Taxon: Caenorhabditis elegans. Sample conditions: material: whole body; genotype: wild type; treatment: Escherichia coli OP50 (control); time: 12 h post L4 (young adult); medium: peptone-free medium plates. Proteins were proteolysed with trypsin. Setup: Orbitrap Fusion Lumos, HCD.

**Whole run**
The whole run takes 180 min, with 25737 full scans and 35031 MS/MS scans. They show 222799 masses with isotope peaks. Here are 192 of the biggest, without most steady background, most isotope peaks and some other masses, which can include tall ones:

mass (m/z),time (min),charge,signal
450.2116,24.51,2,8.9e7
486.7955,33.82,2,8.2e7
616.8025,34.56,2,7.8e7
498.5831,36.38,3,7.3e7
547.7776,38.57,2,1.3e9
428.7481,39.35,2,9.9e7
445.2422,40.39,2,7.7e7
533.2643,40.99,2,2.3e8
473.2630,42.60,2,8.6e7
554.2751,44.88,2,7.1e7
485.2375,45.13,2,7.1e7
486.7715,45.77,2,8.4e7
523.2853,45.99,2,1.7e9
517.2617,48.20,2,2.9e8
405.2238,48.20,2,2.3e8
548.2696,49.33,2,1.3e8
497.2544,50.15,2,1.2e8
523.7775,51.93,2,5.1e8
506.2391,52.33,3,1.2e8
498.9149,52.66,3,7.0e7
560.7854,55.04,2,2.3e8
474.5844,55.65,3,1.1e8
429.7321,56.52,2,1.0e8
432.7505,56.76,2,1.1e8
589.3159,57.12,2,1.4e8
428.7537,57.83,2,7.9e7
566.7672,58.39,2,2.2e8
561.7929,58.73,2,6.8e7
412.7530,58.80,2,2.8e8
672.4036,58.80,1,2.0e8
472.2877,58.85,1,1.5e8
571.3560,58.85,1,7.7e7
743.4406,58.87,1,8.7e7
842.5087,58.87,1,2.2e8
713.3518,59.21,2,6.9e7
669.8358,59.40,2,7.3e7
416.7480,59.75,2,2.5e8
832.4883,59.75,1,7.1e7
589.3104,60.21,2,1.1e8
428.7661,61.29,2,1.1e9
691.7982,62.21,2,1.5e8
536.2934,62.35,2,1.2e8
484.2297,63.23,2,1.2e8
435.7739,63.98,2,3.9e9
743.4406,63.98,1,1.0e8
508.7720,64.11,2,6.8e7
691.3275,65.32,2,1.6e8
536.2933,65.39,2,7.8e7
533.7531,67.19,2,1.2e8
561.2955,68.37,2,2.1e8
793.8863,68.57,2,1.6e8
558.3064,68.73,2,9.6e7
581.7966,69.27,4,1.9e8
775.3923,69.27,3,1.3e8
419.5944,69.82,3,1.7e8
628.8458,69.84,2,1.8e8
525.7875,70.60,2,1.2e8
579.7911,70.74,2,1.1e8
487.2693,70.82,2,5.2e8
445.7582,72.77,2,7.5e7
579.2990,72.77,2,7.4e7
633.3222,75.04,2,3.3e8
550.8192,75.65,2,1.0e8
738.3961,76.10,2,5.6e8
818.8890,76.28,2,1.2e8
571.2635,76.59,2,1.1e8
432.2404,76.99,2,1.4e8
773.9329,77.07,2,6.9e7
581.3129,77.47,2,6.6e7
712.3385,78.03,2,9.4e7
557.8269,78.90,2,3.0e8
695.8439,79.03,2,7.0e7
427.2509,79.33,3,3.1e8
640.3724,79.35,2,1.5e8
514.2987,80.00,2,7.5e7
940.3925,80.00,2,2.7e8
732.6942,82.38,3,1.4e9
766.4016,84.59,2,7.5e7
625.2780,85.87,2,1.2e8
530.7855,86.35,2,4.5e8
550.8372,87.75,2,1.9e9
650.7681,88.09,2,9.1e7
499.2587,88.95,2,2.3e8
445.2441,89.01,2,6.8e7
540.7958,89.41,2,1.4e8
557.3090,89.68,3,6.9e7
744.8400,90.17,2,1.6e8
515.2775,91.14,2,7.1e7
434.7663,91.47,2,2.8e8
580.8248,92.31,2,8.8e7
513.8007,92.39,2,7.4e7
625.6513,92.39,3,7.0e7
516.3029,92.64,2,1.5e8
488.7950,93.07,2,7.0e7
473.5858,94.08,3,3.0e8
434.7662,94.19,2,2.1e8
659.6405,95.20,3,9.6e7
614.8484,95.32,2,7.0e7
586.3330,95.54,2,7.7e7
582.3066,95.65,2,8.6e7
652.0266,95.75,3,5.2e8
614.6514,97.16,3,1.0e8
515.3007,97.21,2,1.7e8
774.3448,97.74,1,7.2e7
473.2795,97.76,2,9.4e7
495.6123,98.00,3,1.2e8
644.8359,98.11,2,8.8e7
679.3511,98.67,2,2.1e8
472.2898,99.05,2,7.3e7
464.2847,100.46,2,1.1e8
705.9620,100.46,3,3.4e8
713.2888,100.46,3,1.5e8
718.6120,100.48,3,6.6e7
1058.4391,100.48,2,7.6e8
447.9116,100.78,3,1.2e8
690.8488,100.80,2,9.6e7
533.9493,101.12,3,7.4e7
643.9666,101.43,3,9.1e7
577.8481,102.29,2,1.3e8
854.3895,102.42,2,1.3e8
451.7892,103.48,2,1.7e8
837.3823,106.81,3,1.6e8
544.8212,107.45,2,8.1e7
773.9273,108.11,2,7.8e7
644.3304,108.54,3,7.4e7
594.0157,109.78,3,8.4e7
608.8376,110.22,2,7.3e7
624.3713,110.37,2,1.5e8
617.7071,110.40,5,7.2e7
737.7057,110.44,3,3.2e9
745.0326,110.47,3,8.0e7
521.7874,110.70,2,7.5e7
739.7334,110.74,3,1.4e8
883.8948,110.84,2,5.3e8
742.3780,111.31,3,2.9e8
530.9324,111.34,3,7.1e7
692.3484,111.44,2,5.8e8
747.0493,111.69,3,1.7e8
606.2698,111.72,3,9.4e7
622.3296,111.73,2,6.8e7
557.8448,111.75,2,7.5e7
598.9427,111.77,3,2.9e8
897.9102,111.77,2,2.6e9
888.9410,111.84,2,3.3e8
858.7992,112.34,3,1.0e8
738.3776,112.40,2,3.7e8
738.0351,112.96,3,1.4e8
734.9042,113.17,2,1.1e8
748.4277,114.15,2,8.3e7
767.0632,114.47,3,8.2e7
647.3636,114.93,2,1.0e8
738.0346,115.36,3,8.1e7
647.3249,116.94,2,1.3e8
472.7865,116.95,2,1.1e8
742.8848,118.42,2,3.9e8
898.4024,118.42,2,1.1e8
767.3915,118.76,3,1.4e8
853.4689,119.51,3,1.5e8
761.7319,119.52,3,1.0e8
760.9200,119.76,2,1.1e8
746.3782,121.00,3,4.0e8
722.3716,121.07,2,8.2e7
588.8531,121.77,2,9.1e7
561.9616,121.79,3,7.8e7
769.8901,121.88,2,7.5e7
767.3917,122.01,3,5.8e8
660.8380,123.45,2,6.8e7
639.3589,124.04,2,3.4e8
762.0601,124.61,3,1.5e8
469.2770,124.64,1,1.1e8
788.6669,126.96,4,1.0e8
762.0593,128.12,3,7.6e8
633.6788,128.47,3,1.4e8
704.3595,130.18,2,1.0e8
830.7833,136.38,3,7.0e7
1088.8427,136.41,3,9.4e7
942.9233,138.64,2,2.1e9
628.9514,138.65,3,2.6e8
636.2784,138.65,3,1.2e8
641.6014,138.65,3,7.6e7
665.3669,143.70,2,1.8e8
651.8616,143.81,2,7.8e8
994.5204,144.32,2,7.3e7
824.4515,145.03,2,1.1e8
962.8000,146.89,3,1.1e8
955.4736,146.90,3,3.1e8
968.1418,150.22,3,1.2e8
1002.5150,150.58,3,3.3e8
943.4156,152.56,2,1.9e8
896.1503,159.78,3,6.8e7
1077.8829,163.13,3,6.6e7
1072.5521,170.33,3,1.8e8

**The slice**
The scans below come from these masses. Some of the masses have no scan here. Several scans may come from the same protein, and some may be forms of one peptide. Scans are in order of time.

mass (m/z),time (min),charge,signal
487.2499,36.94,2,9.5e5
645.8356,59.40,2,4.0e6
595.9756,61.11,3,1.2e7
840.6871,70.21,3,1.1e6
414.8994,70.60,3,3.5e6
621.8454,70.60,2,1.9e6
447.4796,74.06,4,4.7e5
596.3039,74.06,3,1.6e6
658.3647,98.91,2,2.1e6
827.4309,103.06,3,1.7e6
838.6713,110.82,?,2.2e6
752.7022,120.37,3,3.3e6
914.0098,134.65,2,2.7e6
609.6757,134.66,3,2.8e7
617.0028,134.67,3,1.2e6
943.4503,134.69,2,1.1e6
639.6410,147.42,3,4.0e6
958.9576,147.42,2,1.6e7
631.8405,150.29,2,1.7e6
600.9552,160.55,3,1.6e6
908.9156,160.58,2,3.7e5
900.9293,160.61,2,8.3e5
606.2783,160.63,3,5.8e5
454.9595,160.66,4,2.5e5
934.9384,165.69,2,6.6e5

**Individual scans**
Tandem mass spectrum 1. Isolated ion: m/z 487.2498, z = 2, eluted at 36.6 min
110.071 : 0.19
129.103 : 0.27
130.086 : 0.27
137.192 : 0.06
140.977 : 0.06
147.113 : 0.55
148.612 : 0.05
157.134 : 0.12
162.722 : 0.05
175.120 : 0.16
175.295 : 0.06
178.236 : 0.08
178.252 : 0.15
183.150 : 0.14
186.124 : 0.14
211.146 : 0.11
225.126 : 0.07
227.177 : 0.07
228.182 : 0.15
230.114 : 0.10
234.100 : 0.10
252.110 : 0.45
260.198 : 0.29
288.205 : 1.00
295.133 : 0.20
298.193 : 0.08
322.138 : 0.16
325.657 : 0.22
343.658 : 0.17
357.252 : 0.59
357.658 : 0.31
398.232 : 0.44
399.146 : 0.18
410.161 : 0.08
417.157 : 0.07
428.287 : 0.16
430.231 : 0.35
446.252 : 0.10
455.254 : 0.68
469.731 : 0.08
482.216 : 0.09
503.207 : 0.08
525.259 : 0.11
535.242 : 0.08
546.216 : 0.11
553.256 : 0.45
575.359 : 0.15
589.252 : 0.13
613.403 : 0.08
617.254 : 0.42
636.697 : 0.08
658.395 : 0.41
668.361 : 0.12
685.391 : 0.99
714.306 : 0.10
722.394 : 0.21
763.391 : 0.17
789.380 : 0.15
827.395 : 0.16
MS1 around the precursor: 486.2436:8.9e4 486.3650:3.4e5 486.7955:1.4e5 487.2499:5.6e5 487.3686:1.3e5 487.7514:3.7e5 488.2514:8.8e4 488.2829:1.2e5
Proposed peptide: GGHM(ox)FAPLK (confidence 99%)
Source protein: Large ribosomal subunit protein uL4 (rpl-4, O02056)
Peak annotations: 110.071 is immonium H; 129.103 is y1-H2O; 130.086 is y1-NH3; 147.113 is y1; 234.100 is b3-H2O; 252.110 is b3; 260.198 is y2; 357.252 is y3; 357.658 is b7++; 398.232 is y7-CH4SO++; 399.146 is b4; 428.287 is y4; 430.231 is y7++; 455.254 is parent-CH4SO++; 482.216 is b5-CH4SO; 503.207 is int HM(ox)FA; 546.216 is b5; 553.256 is b6-CH4SO; 575.359 is y5; 617.254 is b6; 658.395 is y6-CH4SO; 714.306 is b7; 722.394 is y6; 763.391 is b8-CH4SO; 827.395 is b8

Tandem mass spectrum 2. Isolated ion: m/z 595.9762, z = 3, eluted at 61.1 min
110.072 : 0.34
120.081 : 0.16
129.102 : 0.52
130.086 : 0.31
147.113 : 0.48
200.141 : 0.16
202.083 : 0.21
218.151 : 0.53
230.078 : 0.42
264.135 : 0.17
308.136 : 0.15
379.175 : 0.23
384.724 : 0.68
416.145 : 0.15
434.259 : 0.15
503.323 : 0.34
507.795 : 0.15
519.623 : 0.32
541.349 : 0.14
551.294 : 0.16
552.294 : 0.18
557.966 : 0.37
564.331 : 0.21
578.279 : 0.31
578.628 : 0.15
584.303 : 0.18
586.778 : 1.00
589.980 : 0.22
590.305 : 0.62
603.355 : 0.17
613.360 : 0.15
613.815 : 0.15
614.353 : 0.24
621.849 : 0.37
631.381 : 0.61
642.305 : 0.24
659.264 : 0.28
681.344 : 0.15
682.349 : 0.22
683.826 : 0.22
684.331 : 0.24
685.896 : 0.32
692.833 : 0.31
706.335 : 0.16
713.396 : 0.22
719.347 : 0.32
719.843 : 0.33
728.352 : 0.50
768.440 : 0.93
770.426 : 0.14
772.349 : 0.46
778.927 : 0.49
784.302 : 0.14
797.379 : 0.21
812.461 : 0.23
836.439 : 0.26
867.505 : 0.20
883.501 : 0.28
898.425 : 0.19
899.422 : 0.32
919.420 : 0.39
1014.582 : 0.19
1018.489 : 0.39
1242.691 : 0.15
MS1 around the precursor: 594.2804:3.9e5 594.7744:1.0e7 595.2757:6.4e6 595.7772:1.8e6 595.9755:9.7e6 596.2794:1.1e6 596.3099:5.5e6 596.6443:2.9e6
Proposed peptide: NDGEKDIFVHQTAIAK (confidence 99%)
Source protein: CSD domain-containing protein (cey-2, P91306)
Peak annotations: 110.072 is immonium H; 120.081 is immonium F; 129.102 is y1-H2O; 130.086 is y1-NH3; 147.113 is y1; 200.141 is y2-H2O; 202.083 is a2; 218.151 is y2; 230.078 is b2; 384.724 is y7++; 416.145 is b4; 434.259 is y8++; 503.323 is y5; 507.795 is y9++; 519.623 is y14+++; 557.966 is y15+++; 564.331 is y10++; 578.279 is b10++; 589.980 is parent-H2O+++; 590.305 is parent-NH3+++; 614.353 is y6-NH3; 621.849 is y11++; 631.381 is y6; 642.305 is b11++; 659.264 is b6; 683.826 is b12-H2O++; 684.331 is b12-H2O++ iso1; 685.896 is y12++; 692.833 is b12++; 719.347 is b13-H2O++; 719.843 is b13-NH3++; 728.352 is b13++; 768.440 is y7; 772.349 is b7; 778.927 is y14++; 836.439 is y15++; 867.505 is y8; 919.420 is b8; 1014.582 is y9; 1018.489 is b9; 1242.691 is y11

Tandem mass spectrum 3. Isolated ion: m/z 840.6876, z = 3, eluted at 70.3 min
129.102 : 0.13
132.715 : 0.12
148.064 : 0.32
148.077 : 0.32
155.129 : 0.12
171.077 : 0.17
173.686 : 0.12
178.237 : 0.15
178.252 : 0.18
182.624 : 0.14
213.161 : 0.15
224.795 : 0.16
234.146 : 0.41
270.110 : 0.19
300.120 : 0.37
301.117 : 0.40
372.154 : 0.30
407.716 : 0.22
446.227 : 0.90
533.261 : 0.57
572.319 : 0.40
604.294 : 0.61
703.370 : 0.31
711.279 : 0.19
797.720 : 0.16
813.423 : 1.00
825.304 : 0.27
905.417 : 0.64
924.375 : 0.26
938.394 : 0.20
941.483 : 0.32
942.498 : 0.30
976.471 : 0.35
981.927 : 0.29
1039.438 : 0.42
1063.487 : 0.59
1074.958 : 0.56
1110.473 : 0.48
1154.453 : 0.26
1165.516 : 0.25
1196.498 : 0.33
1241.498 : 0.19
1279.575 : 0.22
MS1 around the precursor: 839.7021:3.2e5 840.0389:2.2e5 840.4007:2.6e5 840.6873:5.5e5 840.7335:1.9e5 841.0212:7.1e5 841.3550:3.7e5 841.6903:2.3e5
Proposed peptide: unknown

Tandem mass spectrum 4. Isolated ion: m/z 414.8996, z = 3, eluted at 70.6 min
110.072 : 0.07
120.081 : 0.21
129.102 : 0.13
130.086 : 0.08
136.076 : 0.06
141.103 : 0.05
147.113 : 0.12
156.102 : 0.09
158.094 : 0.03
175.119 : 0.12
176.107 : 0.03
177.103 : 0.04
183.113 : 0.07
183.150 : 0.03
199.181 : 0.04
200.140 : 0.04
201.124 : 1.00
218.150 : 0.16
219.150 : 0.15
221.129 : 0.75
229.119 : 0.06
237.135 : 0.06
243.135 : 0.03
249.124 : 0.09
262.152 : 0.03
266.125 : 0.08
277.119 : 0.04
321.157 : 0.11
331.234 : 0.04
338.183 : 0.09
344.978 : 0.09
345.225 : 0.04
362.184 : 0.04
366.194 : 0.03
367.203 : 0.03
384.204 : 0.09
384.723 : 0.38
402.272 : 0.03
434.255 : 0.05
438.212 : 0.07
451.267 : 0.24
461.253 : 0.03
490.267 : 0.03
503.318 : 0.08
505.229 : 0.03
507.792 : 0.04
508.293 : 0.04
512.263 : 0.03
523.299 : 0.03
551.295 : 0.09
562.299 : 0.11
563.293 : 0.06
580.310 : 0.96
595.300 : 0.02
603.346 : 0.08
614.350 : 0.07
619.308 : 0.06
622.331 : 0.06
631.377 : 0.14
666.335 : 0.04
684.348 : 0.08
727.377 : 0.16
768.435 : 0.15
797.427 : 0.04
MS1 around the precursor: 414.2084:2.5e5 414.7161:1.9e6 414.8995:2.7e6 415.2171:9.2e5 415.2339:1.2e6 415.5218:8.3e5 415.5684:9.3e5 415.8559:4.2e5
Against scan 2, this peptide measures about 543.23 Da lighter. The peaks in common include scan 2's y1, y2, y5, y6, y7, y7++, y8++ and y9++. Moved by the same mass: that scan's b7 to 229.119 (b2 here).
Proposed peptide: DIFVHQTAIAK (confidence 99%)
Source protein: CSD domain-containing protein (cey-2, P91306)
Peak annotations: 110.072 is immonium H; 120.081 is immonium F; 129.102 is y1-H2O; 130.086 is y1-NH3; 147.113 is y1; 200.140 is y2-H2O; 201.124 is a2; 218.150 is y2; 229.119 is b2; 331.234 is y3; 384.204 is int FVH; 384.723 is y7++; 402.272 is y4; 434.255 is y8++; 438.212 is int HQTA; 503.318 is y5; 507.792 is y9++; 508.293 is y9++ iso1; 512.263 is int FVHQ; 614.350 is y6-NH3; 631.377 is y6; 768.435 is y7

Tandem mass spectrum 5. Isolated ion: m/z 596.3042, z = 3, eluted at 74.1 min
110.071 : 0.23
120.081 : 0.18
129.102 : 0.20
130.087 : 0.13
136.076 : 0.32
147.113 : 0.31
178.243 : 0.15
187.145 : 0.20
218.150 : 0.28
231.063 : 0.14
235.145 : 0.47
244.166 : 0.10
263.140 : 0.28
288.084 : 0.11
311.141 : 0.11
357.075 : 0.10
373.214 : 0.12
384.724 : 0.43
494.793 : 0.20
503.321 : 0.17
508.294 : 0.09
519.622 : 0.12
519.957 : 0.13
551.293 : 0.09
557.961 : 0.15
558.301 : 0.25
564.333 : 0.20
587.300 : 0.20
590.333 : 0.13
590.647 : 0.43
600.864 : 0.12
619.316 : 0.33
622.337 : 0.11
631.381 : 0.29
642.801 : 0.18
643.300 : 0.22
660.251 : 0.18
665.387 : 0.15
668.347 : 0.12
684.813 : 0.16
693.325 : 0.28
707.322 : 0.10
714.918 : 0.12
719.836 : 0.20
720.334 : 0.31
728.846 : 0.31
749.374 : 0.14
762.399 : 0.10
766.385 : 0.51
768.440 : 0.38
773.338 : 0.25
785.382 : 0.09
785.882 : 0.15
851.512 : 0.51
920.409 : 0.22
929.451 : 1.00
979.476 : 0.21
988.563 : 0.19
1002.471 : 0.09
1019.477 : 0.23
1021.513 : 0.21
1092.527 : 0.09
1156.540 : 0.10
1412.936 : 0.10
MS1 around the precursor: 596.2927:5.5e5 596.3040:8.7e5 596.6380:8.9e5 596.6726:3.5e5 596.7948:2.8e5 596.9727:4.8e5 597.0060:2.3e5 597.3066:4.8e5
Against scan 2, this peptide measures about 0.98 Da heavier. Shared peaks include scan 2's y2, y5, y6, y7, y7++, y10++, y14+++ and y15+++. Moved by the same mass: scan 2's b2 to 231.063, b6 to 660.251, b7 to 773.338, b8 to 920.409, b9 to 1019.477.
Proposed peptide: N(deam)DGEKDIFVHQTAIAK (confidence 98%)
Source protein: CSD domain-containing protein (cey-2, P91306)
Peak annotations: 110.071 is immonium H; 120.081 is immonium F; 129.102 is y1-H2O; 130.087 is y1-NH3; 147.113 is y1; 218.150 is y2; 231.063 is b2; 288.084 is b3; 384.724 is y7++; 503.321 is y5; 519.622 is y14+++; 519.957 is y14+++ iso1; 557.961 is y15+++; 558.301 is y15+++ iso1; 564.333 is y10++; 631.381 is y6; 642.801 is b11++; 643.300 is b11++ iso1; 660.251 is b6; 684.813 is b12-NH3++; 693.325 is b12++; 719.836 is b13-H2O++; 720.334 is b13-NH3++; 728.846 is b13++; 768.440 is y7; 773.338 is b7; 785.382 is b14++; 785.882 is b14++ iso1; 920.409 is b8; 1019.477 is b9; 1156.540 is b10

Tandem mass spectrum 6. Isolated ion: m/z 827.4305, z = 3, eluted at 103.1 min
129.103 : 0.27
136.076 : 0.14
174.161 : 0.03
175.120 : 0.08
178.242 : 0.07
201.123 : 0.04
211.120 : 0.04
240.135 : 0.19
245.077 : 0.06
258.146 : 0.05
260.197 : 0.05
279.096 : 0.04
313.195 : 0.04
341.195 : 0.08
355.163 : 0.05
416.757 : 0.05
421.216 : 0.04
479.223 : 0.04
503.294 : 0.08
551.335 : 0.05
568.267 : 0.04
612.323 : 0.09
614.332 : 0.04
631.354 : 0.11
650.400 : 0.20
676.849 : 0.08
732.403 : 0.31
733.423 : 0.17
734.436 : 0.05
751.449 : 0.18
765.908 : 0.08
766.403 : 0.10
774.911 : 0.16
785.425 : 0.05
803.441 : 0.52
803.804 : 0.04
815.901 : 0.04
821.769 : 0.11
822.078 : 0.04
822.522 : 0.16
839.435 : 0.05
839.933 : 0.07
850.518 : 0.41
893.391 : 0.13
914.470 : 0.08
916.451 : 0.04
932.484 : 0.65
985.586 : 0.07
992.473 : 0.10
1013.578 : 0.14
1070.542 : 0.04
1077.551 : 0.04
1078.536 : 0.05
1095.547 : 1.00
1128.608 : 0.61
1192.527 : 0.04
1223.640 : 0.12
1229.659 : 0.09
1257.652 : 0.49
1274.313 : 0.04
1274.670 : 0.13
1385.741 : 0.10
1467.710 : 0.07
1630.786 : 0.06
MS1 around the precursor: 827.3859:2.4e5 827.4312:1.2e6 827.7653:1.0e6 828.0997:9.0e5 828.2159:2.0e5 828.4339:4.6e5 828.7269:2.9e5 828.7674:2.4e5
Proposed peptide: (ac)-AARPLVTVYDEKYEATQSQIR (confidence 99%)
Source protein: Large ribosomal subunit protein uL4 (rpl-4, O02056)
Peak annotations: 136.076 is immonium Y; 175.120 is y1; 201.123 is int VT; 240.135 is int EK-H2O; 245.077 is int DE; 258.146 is int EK; 279.096 is int YD; 313.195 is a3; 341.195 is b3; 416.757 is b8-H2O++; 421.216 is b4-NH3; 503.294 is y4; 551.335 is b5; 612.323 is y10++; 614.332 is y5-NH3; 631.354 is y5; 650.400 is b6; 676.849 is y11++; 732.403 is y6; 751.449 is b7; 765.908 is b13-H2O++; 766.403 is b13-NH3++; 774.911 is b13++; 785.425 is y7-H2O; 803.441 is y7; 815.901 is y13++; 822.522 is a8; 839.435 is b14++; 839.933 is b14++ iso1; 850.518 is b8; 914.470 is y8-H2O; 932.484 is y8; 985.586 is a9; 1013.578 is b9; 1070.542 is y18++; 1095.547 is y9; 1128.608 is b10; 1223.640 is y10; 1229.659 is a11; 1257.652 is b11; 1385.741 is b12; 1467.710 is y12; 1630.786 is y13

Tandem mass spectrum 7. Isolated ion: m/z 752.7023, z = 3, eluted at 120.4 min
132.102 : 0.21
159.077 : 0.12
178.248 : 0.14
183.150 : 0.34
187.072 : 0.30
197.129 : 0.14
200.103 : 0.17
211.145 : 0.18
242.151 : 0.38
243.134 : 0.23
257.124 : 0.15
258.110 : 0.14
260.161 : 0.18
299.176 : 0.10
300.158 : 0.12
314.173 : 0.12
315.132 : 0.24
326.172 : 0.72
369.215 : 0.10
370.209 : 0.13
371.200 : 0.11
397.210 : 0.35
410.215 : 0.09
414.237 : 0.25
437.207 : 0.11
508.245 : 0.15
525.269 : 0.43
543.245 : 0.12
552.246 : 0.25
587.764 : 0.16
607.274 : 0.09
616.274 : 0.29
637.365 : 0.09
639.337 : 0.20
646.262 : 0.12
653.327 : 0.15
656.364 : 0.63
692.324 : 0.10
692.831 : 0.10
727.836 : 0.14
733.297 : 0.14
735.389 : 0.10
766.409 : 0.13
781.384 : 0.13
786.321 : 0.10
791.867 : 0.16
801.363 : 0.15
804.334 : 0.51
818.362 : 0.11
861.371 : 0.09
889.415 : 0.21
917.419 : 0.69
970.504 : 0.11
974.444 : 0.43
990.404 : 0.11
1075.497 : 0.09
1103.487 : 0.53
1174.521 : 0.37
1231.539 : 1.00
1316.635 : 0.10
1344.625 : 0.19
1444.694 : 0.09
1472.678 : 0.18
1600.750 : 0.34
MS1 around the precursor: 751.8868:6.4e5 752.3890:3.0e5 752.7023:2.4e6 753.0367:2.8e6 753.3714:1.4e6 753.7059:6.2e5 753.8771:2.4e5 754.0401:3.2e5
Proposed peptide: VDRC(cam)DSALGEAGLGAQPIDAQI (confidence 99%)
Source protein: CSD domain-containing protein (cey-2, P91306)
Peak annotations: 132.102 is y1; 159.077 is int SA; 183.150 is int PI-CO; 187.072 is int GE; 200.103 is int AQ; 211.145 is int PI; 242.151 is y2-H2O; 243.134 is y2-NH3; 257.124 is int GAQ; 258.110 is int GEA; 260.161 is y2; 300.158 is int LGE; 314.173 is y3-NH3; 315.132 is int DAQ; 326.172 is int PID; 370.209 is int LGAQ; 397.210 is int PIDA; 525.269 is int PIDAQ; 543.245 is b10-H2O++; 552.246 is b10++; 587.764 is b11++; 607.274 is b12-H2O++; 616.274 is b12++; 639.337 is y6-NH3; 646.262 is b5; 656.364 is y6; 692.324 is b14-H2O++; 692.831 is b14-H2O++ iso1; 727.836 is b15-H2O++; 733.297 is b6; 766.409 is y7-H2O; 786.321 is b7-H2O; 791.867 is b16-H2O++; 804.334 is b7; 917.419 is b8; 974.444 is b9; 1103.487 is b10; 1174.521 is b11; 1231.539 is b12; 1316.635 is a13; 1344.625 is b13; 1444.694 is a15; 1472.678 is b15; 1600.750 is b16

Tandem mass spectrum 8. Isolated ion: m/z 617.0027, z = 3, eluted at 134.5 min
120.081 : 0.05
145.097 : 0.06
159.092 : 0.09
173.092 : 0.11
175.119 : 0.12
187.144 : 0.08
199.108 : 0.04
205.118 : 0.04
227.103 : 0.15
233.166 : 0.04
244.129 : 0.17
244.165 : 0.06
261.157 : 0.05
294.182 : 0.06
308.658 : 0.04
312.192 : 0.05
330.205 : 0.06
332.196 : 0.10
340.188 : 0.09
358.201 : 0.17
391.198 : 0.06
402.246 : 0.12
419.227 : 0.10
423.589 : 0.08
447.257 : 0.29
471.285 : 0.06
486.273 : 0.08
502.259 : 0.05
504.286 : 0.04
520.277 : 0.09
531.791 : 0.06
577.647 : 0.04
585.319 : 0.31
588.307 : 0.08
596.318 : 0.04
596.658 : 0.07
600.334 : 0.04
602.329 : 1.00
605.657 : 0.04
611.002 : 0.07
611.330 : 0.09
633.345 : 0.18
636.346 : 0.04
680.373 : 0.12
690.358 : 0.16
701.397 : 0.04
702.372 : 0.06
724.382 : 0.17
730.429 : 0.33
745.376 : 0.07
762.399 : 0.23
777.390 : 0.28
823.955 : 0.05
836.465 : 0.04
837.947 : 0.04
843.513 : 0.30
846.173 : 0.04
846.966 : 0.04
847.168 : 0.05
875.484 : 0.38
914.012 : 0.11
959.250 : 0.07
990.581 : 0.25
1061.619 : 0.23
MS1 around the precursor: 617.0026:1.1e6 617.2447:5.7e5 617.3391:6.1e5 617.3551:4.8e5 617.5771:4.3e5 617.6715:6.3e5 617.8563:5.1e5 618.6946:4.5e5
Proposed peptide: not identified

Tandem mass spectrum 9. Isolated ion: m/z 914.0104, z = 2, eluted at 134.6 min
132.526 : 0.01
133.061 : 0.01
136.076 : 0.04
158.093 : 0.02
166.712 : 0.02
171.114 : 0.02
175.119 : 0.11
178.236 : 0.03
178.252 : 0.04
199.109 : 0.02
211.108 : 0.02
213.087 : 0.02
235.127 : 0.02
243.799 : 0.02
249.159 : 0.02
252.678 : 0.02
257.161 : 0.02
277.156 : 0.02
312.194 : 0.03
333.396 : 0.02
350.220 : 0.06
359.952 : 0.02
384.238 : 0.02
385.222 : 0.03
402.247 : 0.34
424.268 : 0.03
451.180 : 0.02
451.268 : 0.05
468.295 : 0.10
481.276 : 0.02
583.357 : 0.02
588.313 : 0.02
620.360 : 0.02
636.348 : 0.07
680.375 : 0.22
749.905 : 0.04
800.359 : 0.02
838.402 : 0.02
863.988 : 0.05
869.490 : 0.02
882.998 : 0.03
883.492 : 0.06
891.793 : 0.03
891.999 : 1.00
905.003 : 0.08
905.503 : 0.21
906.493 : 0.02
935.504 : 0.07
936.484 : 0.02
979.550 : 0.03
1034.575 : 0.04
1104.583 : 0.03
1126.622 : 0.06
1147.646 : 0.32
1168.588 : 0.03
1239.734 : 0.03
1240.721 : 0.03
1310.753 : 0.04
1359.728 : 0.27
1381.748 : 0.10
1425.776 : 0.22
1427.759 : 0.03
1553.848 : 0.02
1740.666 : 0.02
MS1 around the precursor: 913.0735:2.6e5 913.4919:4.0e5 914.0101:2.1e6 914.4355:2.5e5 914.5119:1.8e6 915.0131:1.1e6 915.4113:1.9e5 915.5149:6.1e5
Proposed peptide: TPIRPDLVSFIADQVR (confidence 99%)
Source protein: Large ribosomal subunit protein uL4 (rpl-4, O02056)
Peak annotations: 158.093 is y1-NH3; 171.114 is a2; 175.119 is y1; 199.109 is b2; 213.087 is int PD; 257.161 is y2-NH3; 312.194 is b3; 384.238 is y3-H2O; 385.222 is y3-NH3; 402.247 is y3; 451.268 is b4-NH3; 468.295 is b4; 481.276 is b9-H2O++; 588.313 is y5; 620.360 is b11++; 680.375 is b6; 749.905 is y13-NH3++; 905.003 is parent-H2O++; 905.503 is parent-NH3++; 935.504 is y8; 979.550 is b9; 1034.575 is y9; 1126.622 is b10; 1147.646 is y10; 1239.734 is b11; 1310.753 is b12; 1359.728 is y12; 1425.776 is b13; 1553.848 is b14

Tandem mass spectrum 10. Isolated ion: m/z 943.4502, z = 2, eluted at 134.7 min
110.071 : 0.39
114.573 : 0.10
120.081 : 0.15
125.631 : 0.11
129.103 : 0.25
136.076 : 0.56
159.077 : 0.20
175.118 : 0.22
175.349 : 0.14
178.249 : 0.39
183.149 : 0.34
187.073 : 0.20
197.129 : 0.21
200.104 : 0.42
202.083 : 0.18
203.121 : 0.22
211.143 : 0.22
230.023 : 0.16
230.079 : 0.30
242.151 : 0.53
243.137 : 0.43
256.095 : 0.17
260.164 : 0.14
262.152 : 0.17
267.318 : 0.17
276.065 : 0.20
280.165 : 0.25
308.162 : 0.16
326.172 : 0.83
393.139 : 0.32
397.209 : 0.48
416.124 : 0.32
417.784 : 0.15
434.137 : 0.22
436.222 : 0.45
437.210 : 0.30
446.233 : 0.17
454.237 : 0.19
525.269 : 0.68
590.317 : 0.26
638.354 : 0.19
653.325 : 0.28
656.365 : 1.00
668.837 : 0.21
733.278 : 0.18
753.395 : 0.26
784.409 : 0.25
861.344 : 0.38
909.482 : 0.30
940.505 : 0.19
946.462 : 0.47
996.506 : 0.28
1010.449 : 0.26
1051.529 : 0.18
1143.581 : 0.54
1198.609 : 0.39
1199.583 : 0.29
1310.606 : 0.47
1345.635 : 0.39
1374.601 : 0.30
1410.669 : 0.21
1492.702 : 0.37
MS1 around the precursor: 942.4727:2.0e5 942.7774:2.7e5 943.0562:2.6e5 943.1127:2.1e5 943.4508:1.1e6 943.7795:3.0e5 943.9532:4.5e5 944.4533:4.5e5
Against scan 7, the neutral mass is about 370.20 Da lighter. Recurring here: that scan's y2 and y6. Shifted by that mass: scan 7's b5 to 276.065 (b2 here), b7 to 434.137 (b4 here), b10 to 733.278 (b7 here), b12 to 861.344 (b9 here).
Proposed peptide: C(cam)DSALGEAGLGAQPIDAQI (confidence 90%)
Source protein: CSD domain-containing protein (cey-2, P91306)
Peak annotations: 242.151 is y2-H2O; 243.137 is y2-NH3; 260.164 is y2; 276.065 is b2; 416.124 is b4-H2O; 434.137 is b4; 446.233 is y4; 638.354 is y6-H2O; 656.365 is y6; 733.278 is b7; 784.409 is y7; 861.344 is b9

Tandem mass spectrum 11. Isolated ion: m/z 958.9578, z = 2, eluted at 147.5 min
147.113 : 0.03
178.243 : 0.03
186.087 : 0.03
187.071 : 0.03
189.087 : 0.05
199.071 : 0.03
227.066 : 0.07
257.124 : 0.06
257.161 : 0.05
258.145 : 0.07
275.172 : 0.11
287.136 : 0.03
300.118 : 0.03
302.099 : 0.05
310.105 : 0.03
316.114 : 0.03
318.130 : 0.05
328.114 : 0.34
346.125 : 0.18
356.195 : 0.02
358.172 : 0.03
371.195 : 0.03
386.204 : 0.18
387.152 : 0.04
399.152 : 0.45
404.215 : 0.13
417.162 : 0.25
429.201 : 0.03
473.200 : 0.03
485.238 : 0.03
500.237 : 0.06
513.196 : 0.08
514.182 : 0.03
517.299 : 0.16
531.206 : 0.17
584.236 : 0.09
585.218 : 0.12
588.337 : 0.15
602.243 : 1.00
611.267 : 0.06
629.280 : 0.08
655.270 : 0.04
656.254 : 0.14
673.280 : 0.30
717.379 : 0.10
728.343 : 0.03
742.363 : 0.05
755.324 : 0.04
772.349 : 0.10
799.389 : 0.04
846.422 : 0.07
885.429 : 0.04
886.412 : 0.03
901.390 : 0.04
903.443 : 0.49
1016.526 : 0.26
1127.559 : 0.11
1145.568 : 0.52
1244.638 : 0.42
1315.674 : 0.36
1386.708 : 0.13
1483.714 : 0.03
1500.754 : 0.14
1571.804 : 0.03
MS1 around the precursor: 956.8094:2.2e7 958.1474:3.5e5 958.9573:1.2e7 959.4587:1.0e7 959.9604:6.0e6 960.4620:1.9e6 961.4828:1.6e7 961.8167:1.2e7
Proposed peptide: (ac)-SDTANAAVEIGEEALEQK (confidence 99%)
Source protein: CSD domain-containing protein (cey-2, P91306)
Peak annotations: 147.113 is y1; 186.087 is int AN; 187.071 is int GE; 227.066 is b2-H2O; 257.124 is int ANA; 257.161 is y2-H2O; 258.145 is y2-NH3; 275.172 is y2; 287.136 is int TAN; 316.114 is int GEE; 318.130 is a3; 328.114 is b3-H2O; 346.125 is b3; 356.195 is int NAAV; 358.172 is int TANA; 371.195 is int LEQ; 386.204 is y3-H2O; 387.152 is int GEEA; 399.152 is b4-H2O; 404.215 is y3; 417.162 is b4; 429.201 is int EIGE; 513.196 is b5-H2O; 514.182 is b5-NH3; 517.299 is y4; 531.206 is b5; 584.236 is b6-H2O; 585.218 is b6-NH3; 588.337 is y5; 602.243 is b6; 655.270 is b7-H2O; 656.254 is b7-NH3; 673.280 is b7; 717.379 is y6; 742.363 is y14-NH3++; 755.324 is b8-NH3; 772.349 is b8; 846.422 is y7; 885.429 is y8-H2O; 886.412 is y8-NH3; 901.390 is b9; 903.443 is y8; 1016.526 is y9; 1127.559 is y10-H2O; 1145.568 is y10; 1244.638 is y11; 1315.674 is y12; 1386.708 is y13; 1500.754 is y14; 1571.804 is y15

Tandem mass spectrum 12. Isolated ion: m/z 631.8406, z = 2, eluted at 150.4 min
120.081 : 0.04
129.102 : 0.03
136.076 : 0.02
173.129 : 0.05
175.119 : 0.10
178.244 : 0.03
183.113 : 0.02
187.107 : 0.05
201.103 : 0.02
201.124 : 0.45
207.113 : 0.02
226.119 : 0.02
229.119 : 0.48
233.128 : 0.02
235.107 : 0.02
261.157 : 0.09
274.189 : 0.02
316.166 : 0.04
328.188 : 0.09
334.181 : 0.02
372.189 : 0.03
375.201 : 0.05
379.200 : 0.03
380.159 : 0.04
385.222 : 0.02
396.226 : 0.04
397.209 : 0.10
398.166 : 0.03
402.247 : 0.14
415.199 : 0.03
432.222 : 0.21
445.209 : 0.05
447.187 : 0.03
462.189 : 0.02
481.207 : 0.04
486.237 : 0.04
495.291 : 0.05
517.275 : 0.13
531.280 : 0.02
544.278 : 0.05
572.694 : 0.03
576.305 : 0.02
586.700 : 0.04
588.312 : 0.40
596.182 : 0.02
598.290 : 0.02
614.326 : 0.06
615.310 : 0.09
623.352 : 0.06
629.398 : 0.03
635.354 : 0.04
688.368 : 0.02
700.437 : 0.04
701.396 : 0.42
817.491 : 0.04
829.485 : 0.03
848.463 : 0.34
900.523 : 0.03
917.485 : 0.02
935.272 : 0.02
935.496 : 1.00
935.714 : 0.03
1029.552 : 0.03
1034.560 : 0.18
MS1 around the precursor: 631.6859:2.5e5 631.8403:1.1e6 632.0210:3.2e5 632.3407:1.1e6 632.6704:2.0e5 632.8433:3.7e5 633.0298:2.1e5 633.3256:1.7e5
Compared with scan 9, this peptide measures about 564.34 Da lighter. Recurring here: scan 9's y1, y3, y5, y8 and y9.
Proposed peptide: DLVSFIADQVR (confidence 99%)
Source protein: Large ribosomal subunit protein uL4 (rpl-4, O02056)
Peak annotations: 120.081 is immonium F; 175.119 is y1; 187.107 is int VS; 201.124 is a2; 207.113 is int SF-CO; 229.119 is b2; 235.107 is int SF; 274.189 is y2; 328.188 is b3; 385.222 is y3-NH3; 397.209 is b4-H2O; 402.247 is y3; 517.275 is y4; 544.278 is b5-H2O; 588.312 is y5; 701.396 is y6; 848.463 is y7; 917.485 is y8-H2O; 935.496 is y8; 1034.560 is y9

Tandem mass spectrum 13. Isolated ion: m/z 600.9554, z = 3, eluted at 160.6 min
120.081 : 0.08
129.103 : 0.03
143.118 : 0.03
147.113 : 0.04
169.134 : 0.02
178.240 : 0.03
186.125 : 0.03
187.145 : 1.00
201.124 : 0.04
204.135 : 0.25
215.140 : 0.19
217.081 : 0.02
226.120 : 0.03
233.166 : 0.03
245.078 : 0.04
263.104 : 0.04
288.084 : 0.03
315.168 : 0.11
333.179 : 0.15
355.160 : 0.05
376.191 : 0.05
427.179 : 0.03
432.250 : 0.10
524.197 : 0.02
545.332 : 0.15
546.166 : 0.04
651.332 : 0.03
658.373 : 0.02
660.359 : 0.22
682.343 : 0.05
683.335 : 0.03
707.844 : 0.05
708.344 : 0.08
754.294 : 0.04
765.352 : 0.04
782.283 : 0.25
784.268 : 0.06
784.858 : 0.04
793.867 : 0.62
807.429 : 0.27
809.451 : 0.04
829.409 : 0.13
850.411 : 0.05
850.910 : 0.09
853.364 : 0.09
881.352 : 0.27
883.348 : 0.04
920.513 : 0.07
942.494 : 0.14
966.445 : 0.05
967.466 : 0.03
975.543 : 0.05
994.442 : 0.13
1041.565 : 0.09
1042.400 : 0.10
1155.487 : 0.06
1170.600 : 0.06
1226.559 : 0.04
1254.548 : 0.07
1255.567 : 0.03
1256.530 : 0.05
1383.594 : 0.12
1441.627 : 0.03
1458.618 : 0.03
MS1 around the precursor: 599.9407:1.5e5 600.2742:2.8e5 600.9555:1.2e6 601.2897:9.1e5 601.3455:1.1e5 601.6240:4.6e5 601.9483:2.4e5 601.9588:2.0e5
Proposed peptide: TLGDDEEVLFDLVEGK and a sodium ion in place of a proton (+21.982 Da), position not fixed by the fragments (confidence 90%)
Source protein: CSD domain-containing protein (cey-2, P91306)
Peak annotations: 120.081 is immonium F; 129.103 is y1-H2O; 147.113 is y1; 186.125 is y2-H2O; 187.145 is a2; 204.135 is y2; 215.140 is b2; 217.081 is int DE-CO; 245.078 is int DE; 263.104 is int FD; 288.084 is int GDD; 315.168 is y3-H2O; 333.179 is y3; 376.191 is int LFD; 432.250 is y4; 545.332 is y5; 660.359 is y6; 707.844 is y12++; 708.344 is y12++ iso1; 754.294 is a7; 765.352 is y13++; 782.283 is b7; 784.858 is y14-H2O++; 793.867 is y14++; 807.429 is y7; 850.411 is y15++; 850.910 is y15++ iso1; 853.364 is a8; 881.352 is b8; 920.513 is y8; 966.445 is a9; 994.442 is b9; 1170.600 is y10; 1256.530 is b11

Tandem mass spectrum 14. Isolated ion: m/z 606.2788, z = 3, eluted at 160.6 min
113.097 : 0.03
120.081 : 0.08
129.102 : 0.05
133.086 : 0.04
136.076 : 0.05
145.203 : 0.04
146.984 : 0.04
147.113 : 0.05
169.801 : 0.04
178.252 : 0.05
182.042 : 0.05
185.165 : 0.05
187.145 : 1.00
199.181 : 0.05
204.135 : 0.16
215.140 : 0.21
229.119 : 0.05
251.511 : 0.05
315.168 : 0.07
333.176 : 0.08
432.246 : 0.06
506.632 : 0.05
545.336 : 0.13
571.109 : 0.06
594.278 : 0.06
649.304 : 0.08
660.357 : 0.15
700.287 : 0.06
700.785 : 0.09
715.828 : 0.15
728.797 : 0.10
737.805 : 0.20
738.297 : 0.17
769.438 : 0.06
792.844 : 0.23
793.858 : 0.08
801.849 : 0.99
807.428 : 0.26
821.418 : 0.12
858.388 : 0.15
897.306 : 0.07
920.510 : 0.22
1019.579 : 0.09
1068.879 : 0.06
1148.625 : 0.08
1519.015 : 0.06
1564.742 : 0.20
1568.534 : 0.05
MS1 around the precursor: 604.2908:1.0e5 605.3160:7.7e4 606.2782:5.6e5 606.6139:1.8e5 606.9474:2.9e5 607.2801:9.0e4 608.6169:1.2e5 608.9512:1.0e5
Against scan 13, this peptide measures about 15.97 Da heavier. Recurring here: scan 13's y1, y2, y3, y4, y5, y6, y7 and y8. Shifted by that mass, divided by the ion's charge: scan 13's y12++ to 715.828, y14++ to 801.849, y15++ to 858.388.
Proposed peptide: TLGDDEEVLFDLVEGK and a potassium ion in place of a proton (+37.956 Da), position not fixed by the fragments (confidence 90%)
Source protein: CSD domain-containing protein (cey-2, P91306)
Peak annotations: 120.081 is immonium F; 129.102 is y1-H2O; 147.113 is y1; 187.145 is a2; 204.135 is y2; 215.140 is b2; 229.119 is int EV; 315.168 is y3-H2O; 333.176 is y3; 432.246 is y4; 545.336 is y5; 660.357 is y6; 715.828 is y12++; 792.844 is y14-H2O++; 801.849 is y14++; 807.428 is y7; 858.388 is y15++; 920.510 is y8; 1019.579 is y9; 1148.625 is y10

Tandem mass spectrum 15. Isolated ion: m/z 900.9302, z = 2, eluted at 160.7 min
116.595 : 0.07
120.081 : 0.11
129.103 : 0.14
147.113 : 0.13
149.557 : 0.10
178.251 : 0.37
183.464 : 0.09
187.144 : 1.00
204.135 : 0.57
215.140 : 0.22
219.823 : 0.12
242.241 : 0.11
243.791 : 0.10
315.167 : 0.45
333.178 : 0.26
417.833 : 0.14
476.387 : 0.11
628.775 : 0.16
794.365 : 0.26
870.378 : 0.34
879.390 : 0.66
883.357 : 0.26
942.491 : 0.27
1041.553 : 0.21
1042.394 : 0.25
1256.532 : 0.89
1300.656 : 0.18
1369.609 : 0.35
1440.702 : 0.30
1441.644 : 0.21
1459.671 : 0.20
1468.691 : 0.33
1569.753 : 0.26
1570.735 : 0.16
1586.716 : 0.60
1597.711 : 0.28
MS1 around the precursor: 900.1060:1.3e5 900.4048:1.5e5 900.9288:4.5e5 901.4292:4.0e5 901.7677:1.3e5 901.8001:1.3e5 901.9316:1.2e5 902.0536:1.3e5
Same neutral mass as scan 13, at another charge and at about the same time. A modification may sit on another residue here, which would move the fragments between the two sites. Shared peaks include that scan's b2, b11, y1, y2 and y3.
Proposed peptide: TLGDDEEVLFDLVEGK and a sodium ion in place of a proton (+21.982 Da), position not fixed by the fragments (confidence 90%)
Source protein: CSD domain-containing protein (cey-2, P91306)
Peak annotations: 120.081 is immonium F; 129.103 is y1-H2O; 147.113 is y1; 187.144 is a2; 204.135 is y2; 215.140 is b2; 315.167 is y3-H2O; 333.178 is y3; 942.491 is y8; 1041.553 is y9; 1256.532 is b11; 1369.609 is b12; 1468.691 is b13; 1586.716 is y14; 1597.711 is b14

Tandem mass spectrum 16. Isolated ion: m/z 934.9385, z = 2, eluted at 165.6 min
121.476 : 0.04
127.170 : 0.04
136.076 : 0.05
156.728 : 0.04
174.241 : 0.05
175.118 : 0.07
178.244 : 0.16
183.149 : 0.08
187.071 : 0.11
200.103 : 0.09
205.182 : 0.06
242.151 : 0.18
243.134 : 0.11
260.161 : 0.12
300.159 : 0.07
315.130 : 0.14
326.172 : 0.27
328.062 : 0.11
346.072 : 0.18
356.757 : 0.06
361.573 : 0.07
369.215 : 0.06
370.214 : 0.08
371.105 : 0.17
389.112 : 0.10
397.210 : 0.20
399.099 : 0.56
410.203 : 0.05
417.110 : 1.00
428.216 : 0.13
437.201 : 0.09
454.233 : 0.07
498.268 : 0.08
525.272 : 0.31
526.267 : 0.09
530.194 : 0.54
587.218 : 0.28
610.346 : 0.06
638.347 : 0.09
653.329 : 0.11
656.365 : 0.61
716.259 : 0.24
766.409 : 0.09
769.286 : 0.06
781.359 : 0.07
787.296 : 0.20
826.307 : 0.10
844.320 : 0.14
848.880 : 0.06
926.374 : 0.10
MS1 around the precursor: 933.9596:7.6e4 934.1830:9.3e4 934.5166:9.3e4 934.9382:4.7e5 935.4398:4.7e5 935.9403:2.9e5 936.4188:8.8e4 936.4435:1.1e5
Against scan 10, the neutral mass is about 17.02 Da lighter. The peaks in common include that scan's y2 and y6. Shifted by that mass: scan 10's b4 to 417.110, b7 to 716.259, b9 to 844.320.
Proposed peptide: C(pyrocam)DSALGEAGLGAQPIDAQI (confidence 70%)
Source protein: CSD domain-containing protein (cey-2, P91306), if the peptide is right
Peak annotations: 187.071 is int GE; 200.103 is int AQ; 242.151 is y2-H2O; 243.134 is y2-NH3; 260.161 is y2; 300.159 is int LGE; 315.130 is int DAQ; 326.172 is int PID; 328.062 is b3-H2O; 346.072 is b3; 370.214 is int LGAQ; 389.112 is a4; 397.210 is int PIDA; 399.099 is b4-H2O; 417.110 is b4; 428.216 is y4-H2O; 454.233 is int QPID; 525.272 is int PIDAQ; 530.194 is b5; 587.218 is b6; 656.365 is y6; 716.259 is b7; 766.409 is y7-H2O; 769.286 is b8-H2O; 787.296 is b8; 826.307 is b9-H2O; 844.320 is b9

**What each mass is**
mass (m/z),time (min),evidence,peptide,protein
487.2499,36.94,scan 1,GGHM(ox)FAPLK,rpl-4
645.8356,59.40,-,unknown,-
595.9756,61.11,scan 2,NDGEKDIFVHQTAIAK,cey-2
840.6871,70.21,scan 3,unknown,-
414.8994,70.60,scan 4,DIFVHQTAIAK,cey-2
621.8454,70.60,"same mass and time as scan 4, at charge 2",DIFVHQTAIAK,cey-2
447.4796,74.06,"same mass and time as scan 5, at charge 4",N(deam)DGEKDIFVHQTAIAK,cey-2
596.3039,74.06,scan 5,N(deam)DGEKDIFVHQTAIAK,cey-2
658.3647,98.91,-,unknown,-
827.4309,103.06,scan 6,(ac)-AARPLVTVYDEKYEATQSQIR,rpl-4
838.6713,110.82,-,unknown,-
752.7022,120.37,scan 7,VDRC(cam)DSALGEAGLGAQPIDAQI,cey-2
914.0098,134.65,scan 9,TPIRPDLVSFIADQVR,rpl-4
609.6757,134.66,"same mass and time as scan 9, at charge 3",TPIRPDLVSFIADQVR,rpl-4
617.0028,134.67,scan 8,unknown,-
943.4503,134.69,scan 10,C(cam)DSALGEAGLGAQPIDAQI,cey-2
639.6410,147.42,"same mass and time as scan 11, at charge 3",(ac)-SDTANAAVEIGEEALEQK,cey-2
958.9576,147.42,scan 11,(ac)-SDTANAAVEIGEEALEQK,cey-2
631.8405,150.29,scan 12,DLVSFIADQVR,rpl-4
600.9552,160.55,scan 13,"TLGDDEEVLFDLVEGK, carrying a sodium ion in place of a proton (+21.982 Da) at an undetermined site",cey-2
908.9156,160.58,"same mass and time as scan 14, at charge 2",TLGDDEEVLFDLVEGK with a potassium ion in place of a proton (+37.956 Da); the site is not settled,cey-2
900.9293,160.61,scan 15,"TLGDDEEVLFDLVEGK, carrying a sodium ion in place of a proton (+21.982 Da) at an undetermined site",cey-2
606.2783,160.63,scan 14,TLGDDEEVLFDLVEGK with a potassium ion in place of a proton (+37.956 Da); the site is not settled,cey-2
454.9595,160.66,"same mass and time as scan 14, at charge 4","TLGDDEEVLFDLVEGK, carrying a potassium ion in place of a proton (+37.956 Da) at an undetermined site",cey-2
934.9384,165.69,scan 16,C(pyrocam)DSALGEAGLGAQPIDAQI (uncertain),"cey-2, if the peptide is right"

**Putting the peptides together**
- Scans 1, 6, 9 and 12: 4 peptides of Large ribosomal subunit protein uL4 (rpl-4, O02056). These scans cover residues 2-22, 29-44 and 97-105 of its 345 residues.
- Scans 2, 4, 5, 7, 10, 11, 13, 14 and 15: 6 peptides of CSD domain-containing protein (cey-2, P91306). These scans cover residues 2-19, 85-100, 110-125 and 246-267 of its 267 residues. Scan 16 may belong here too.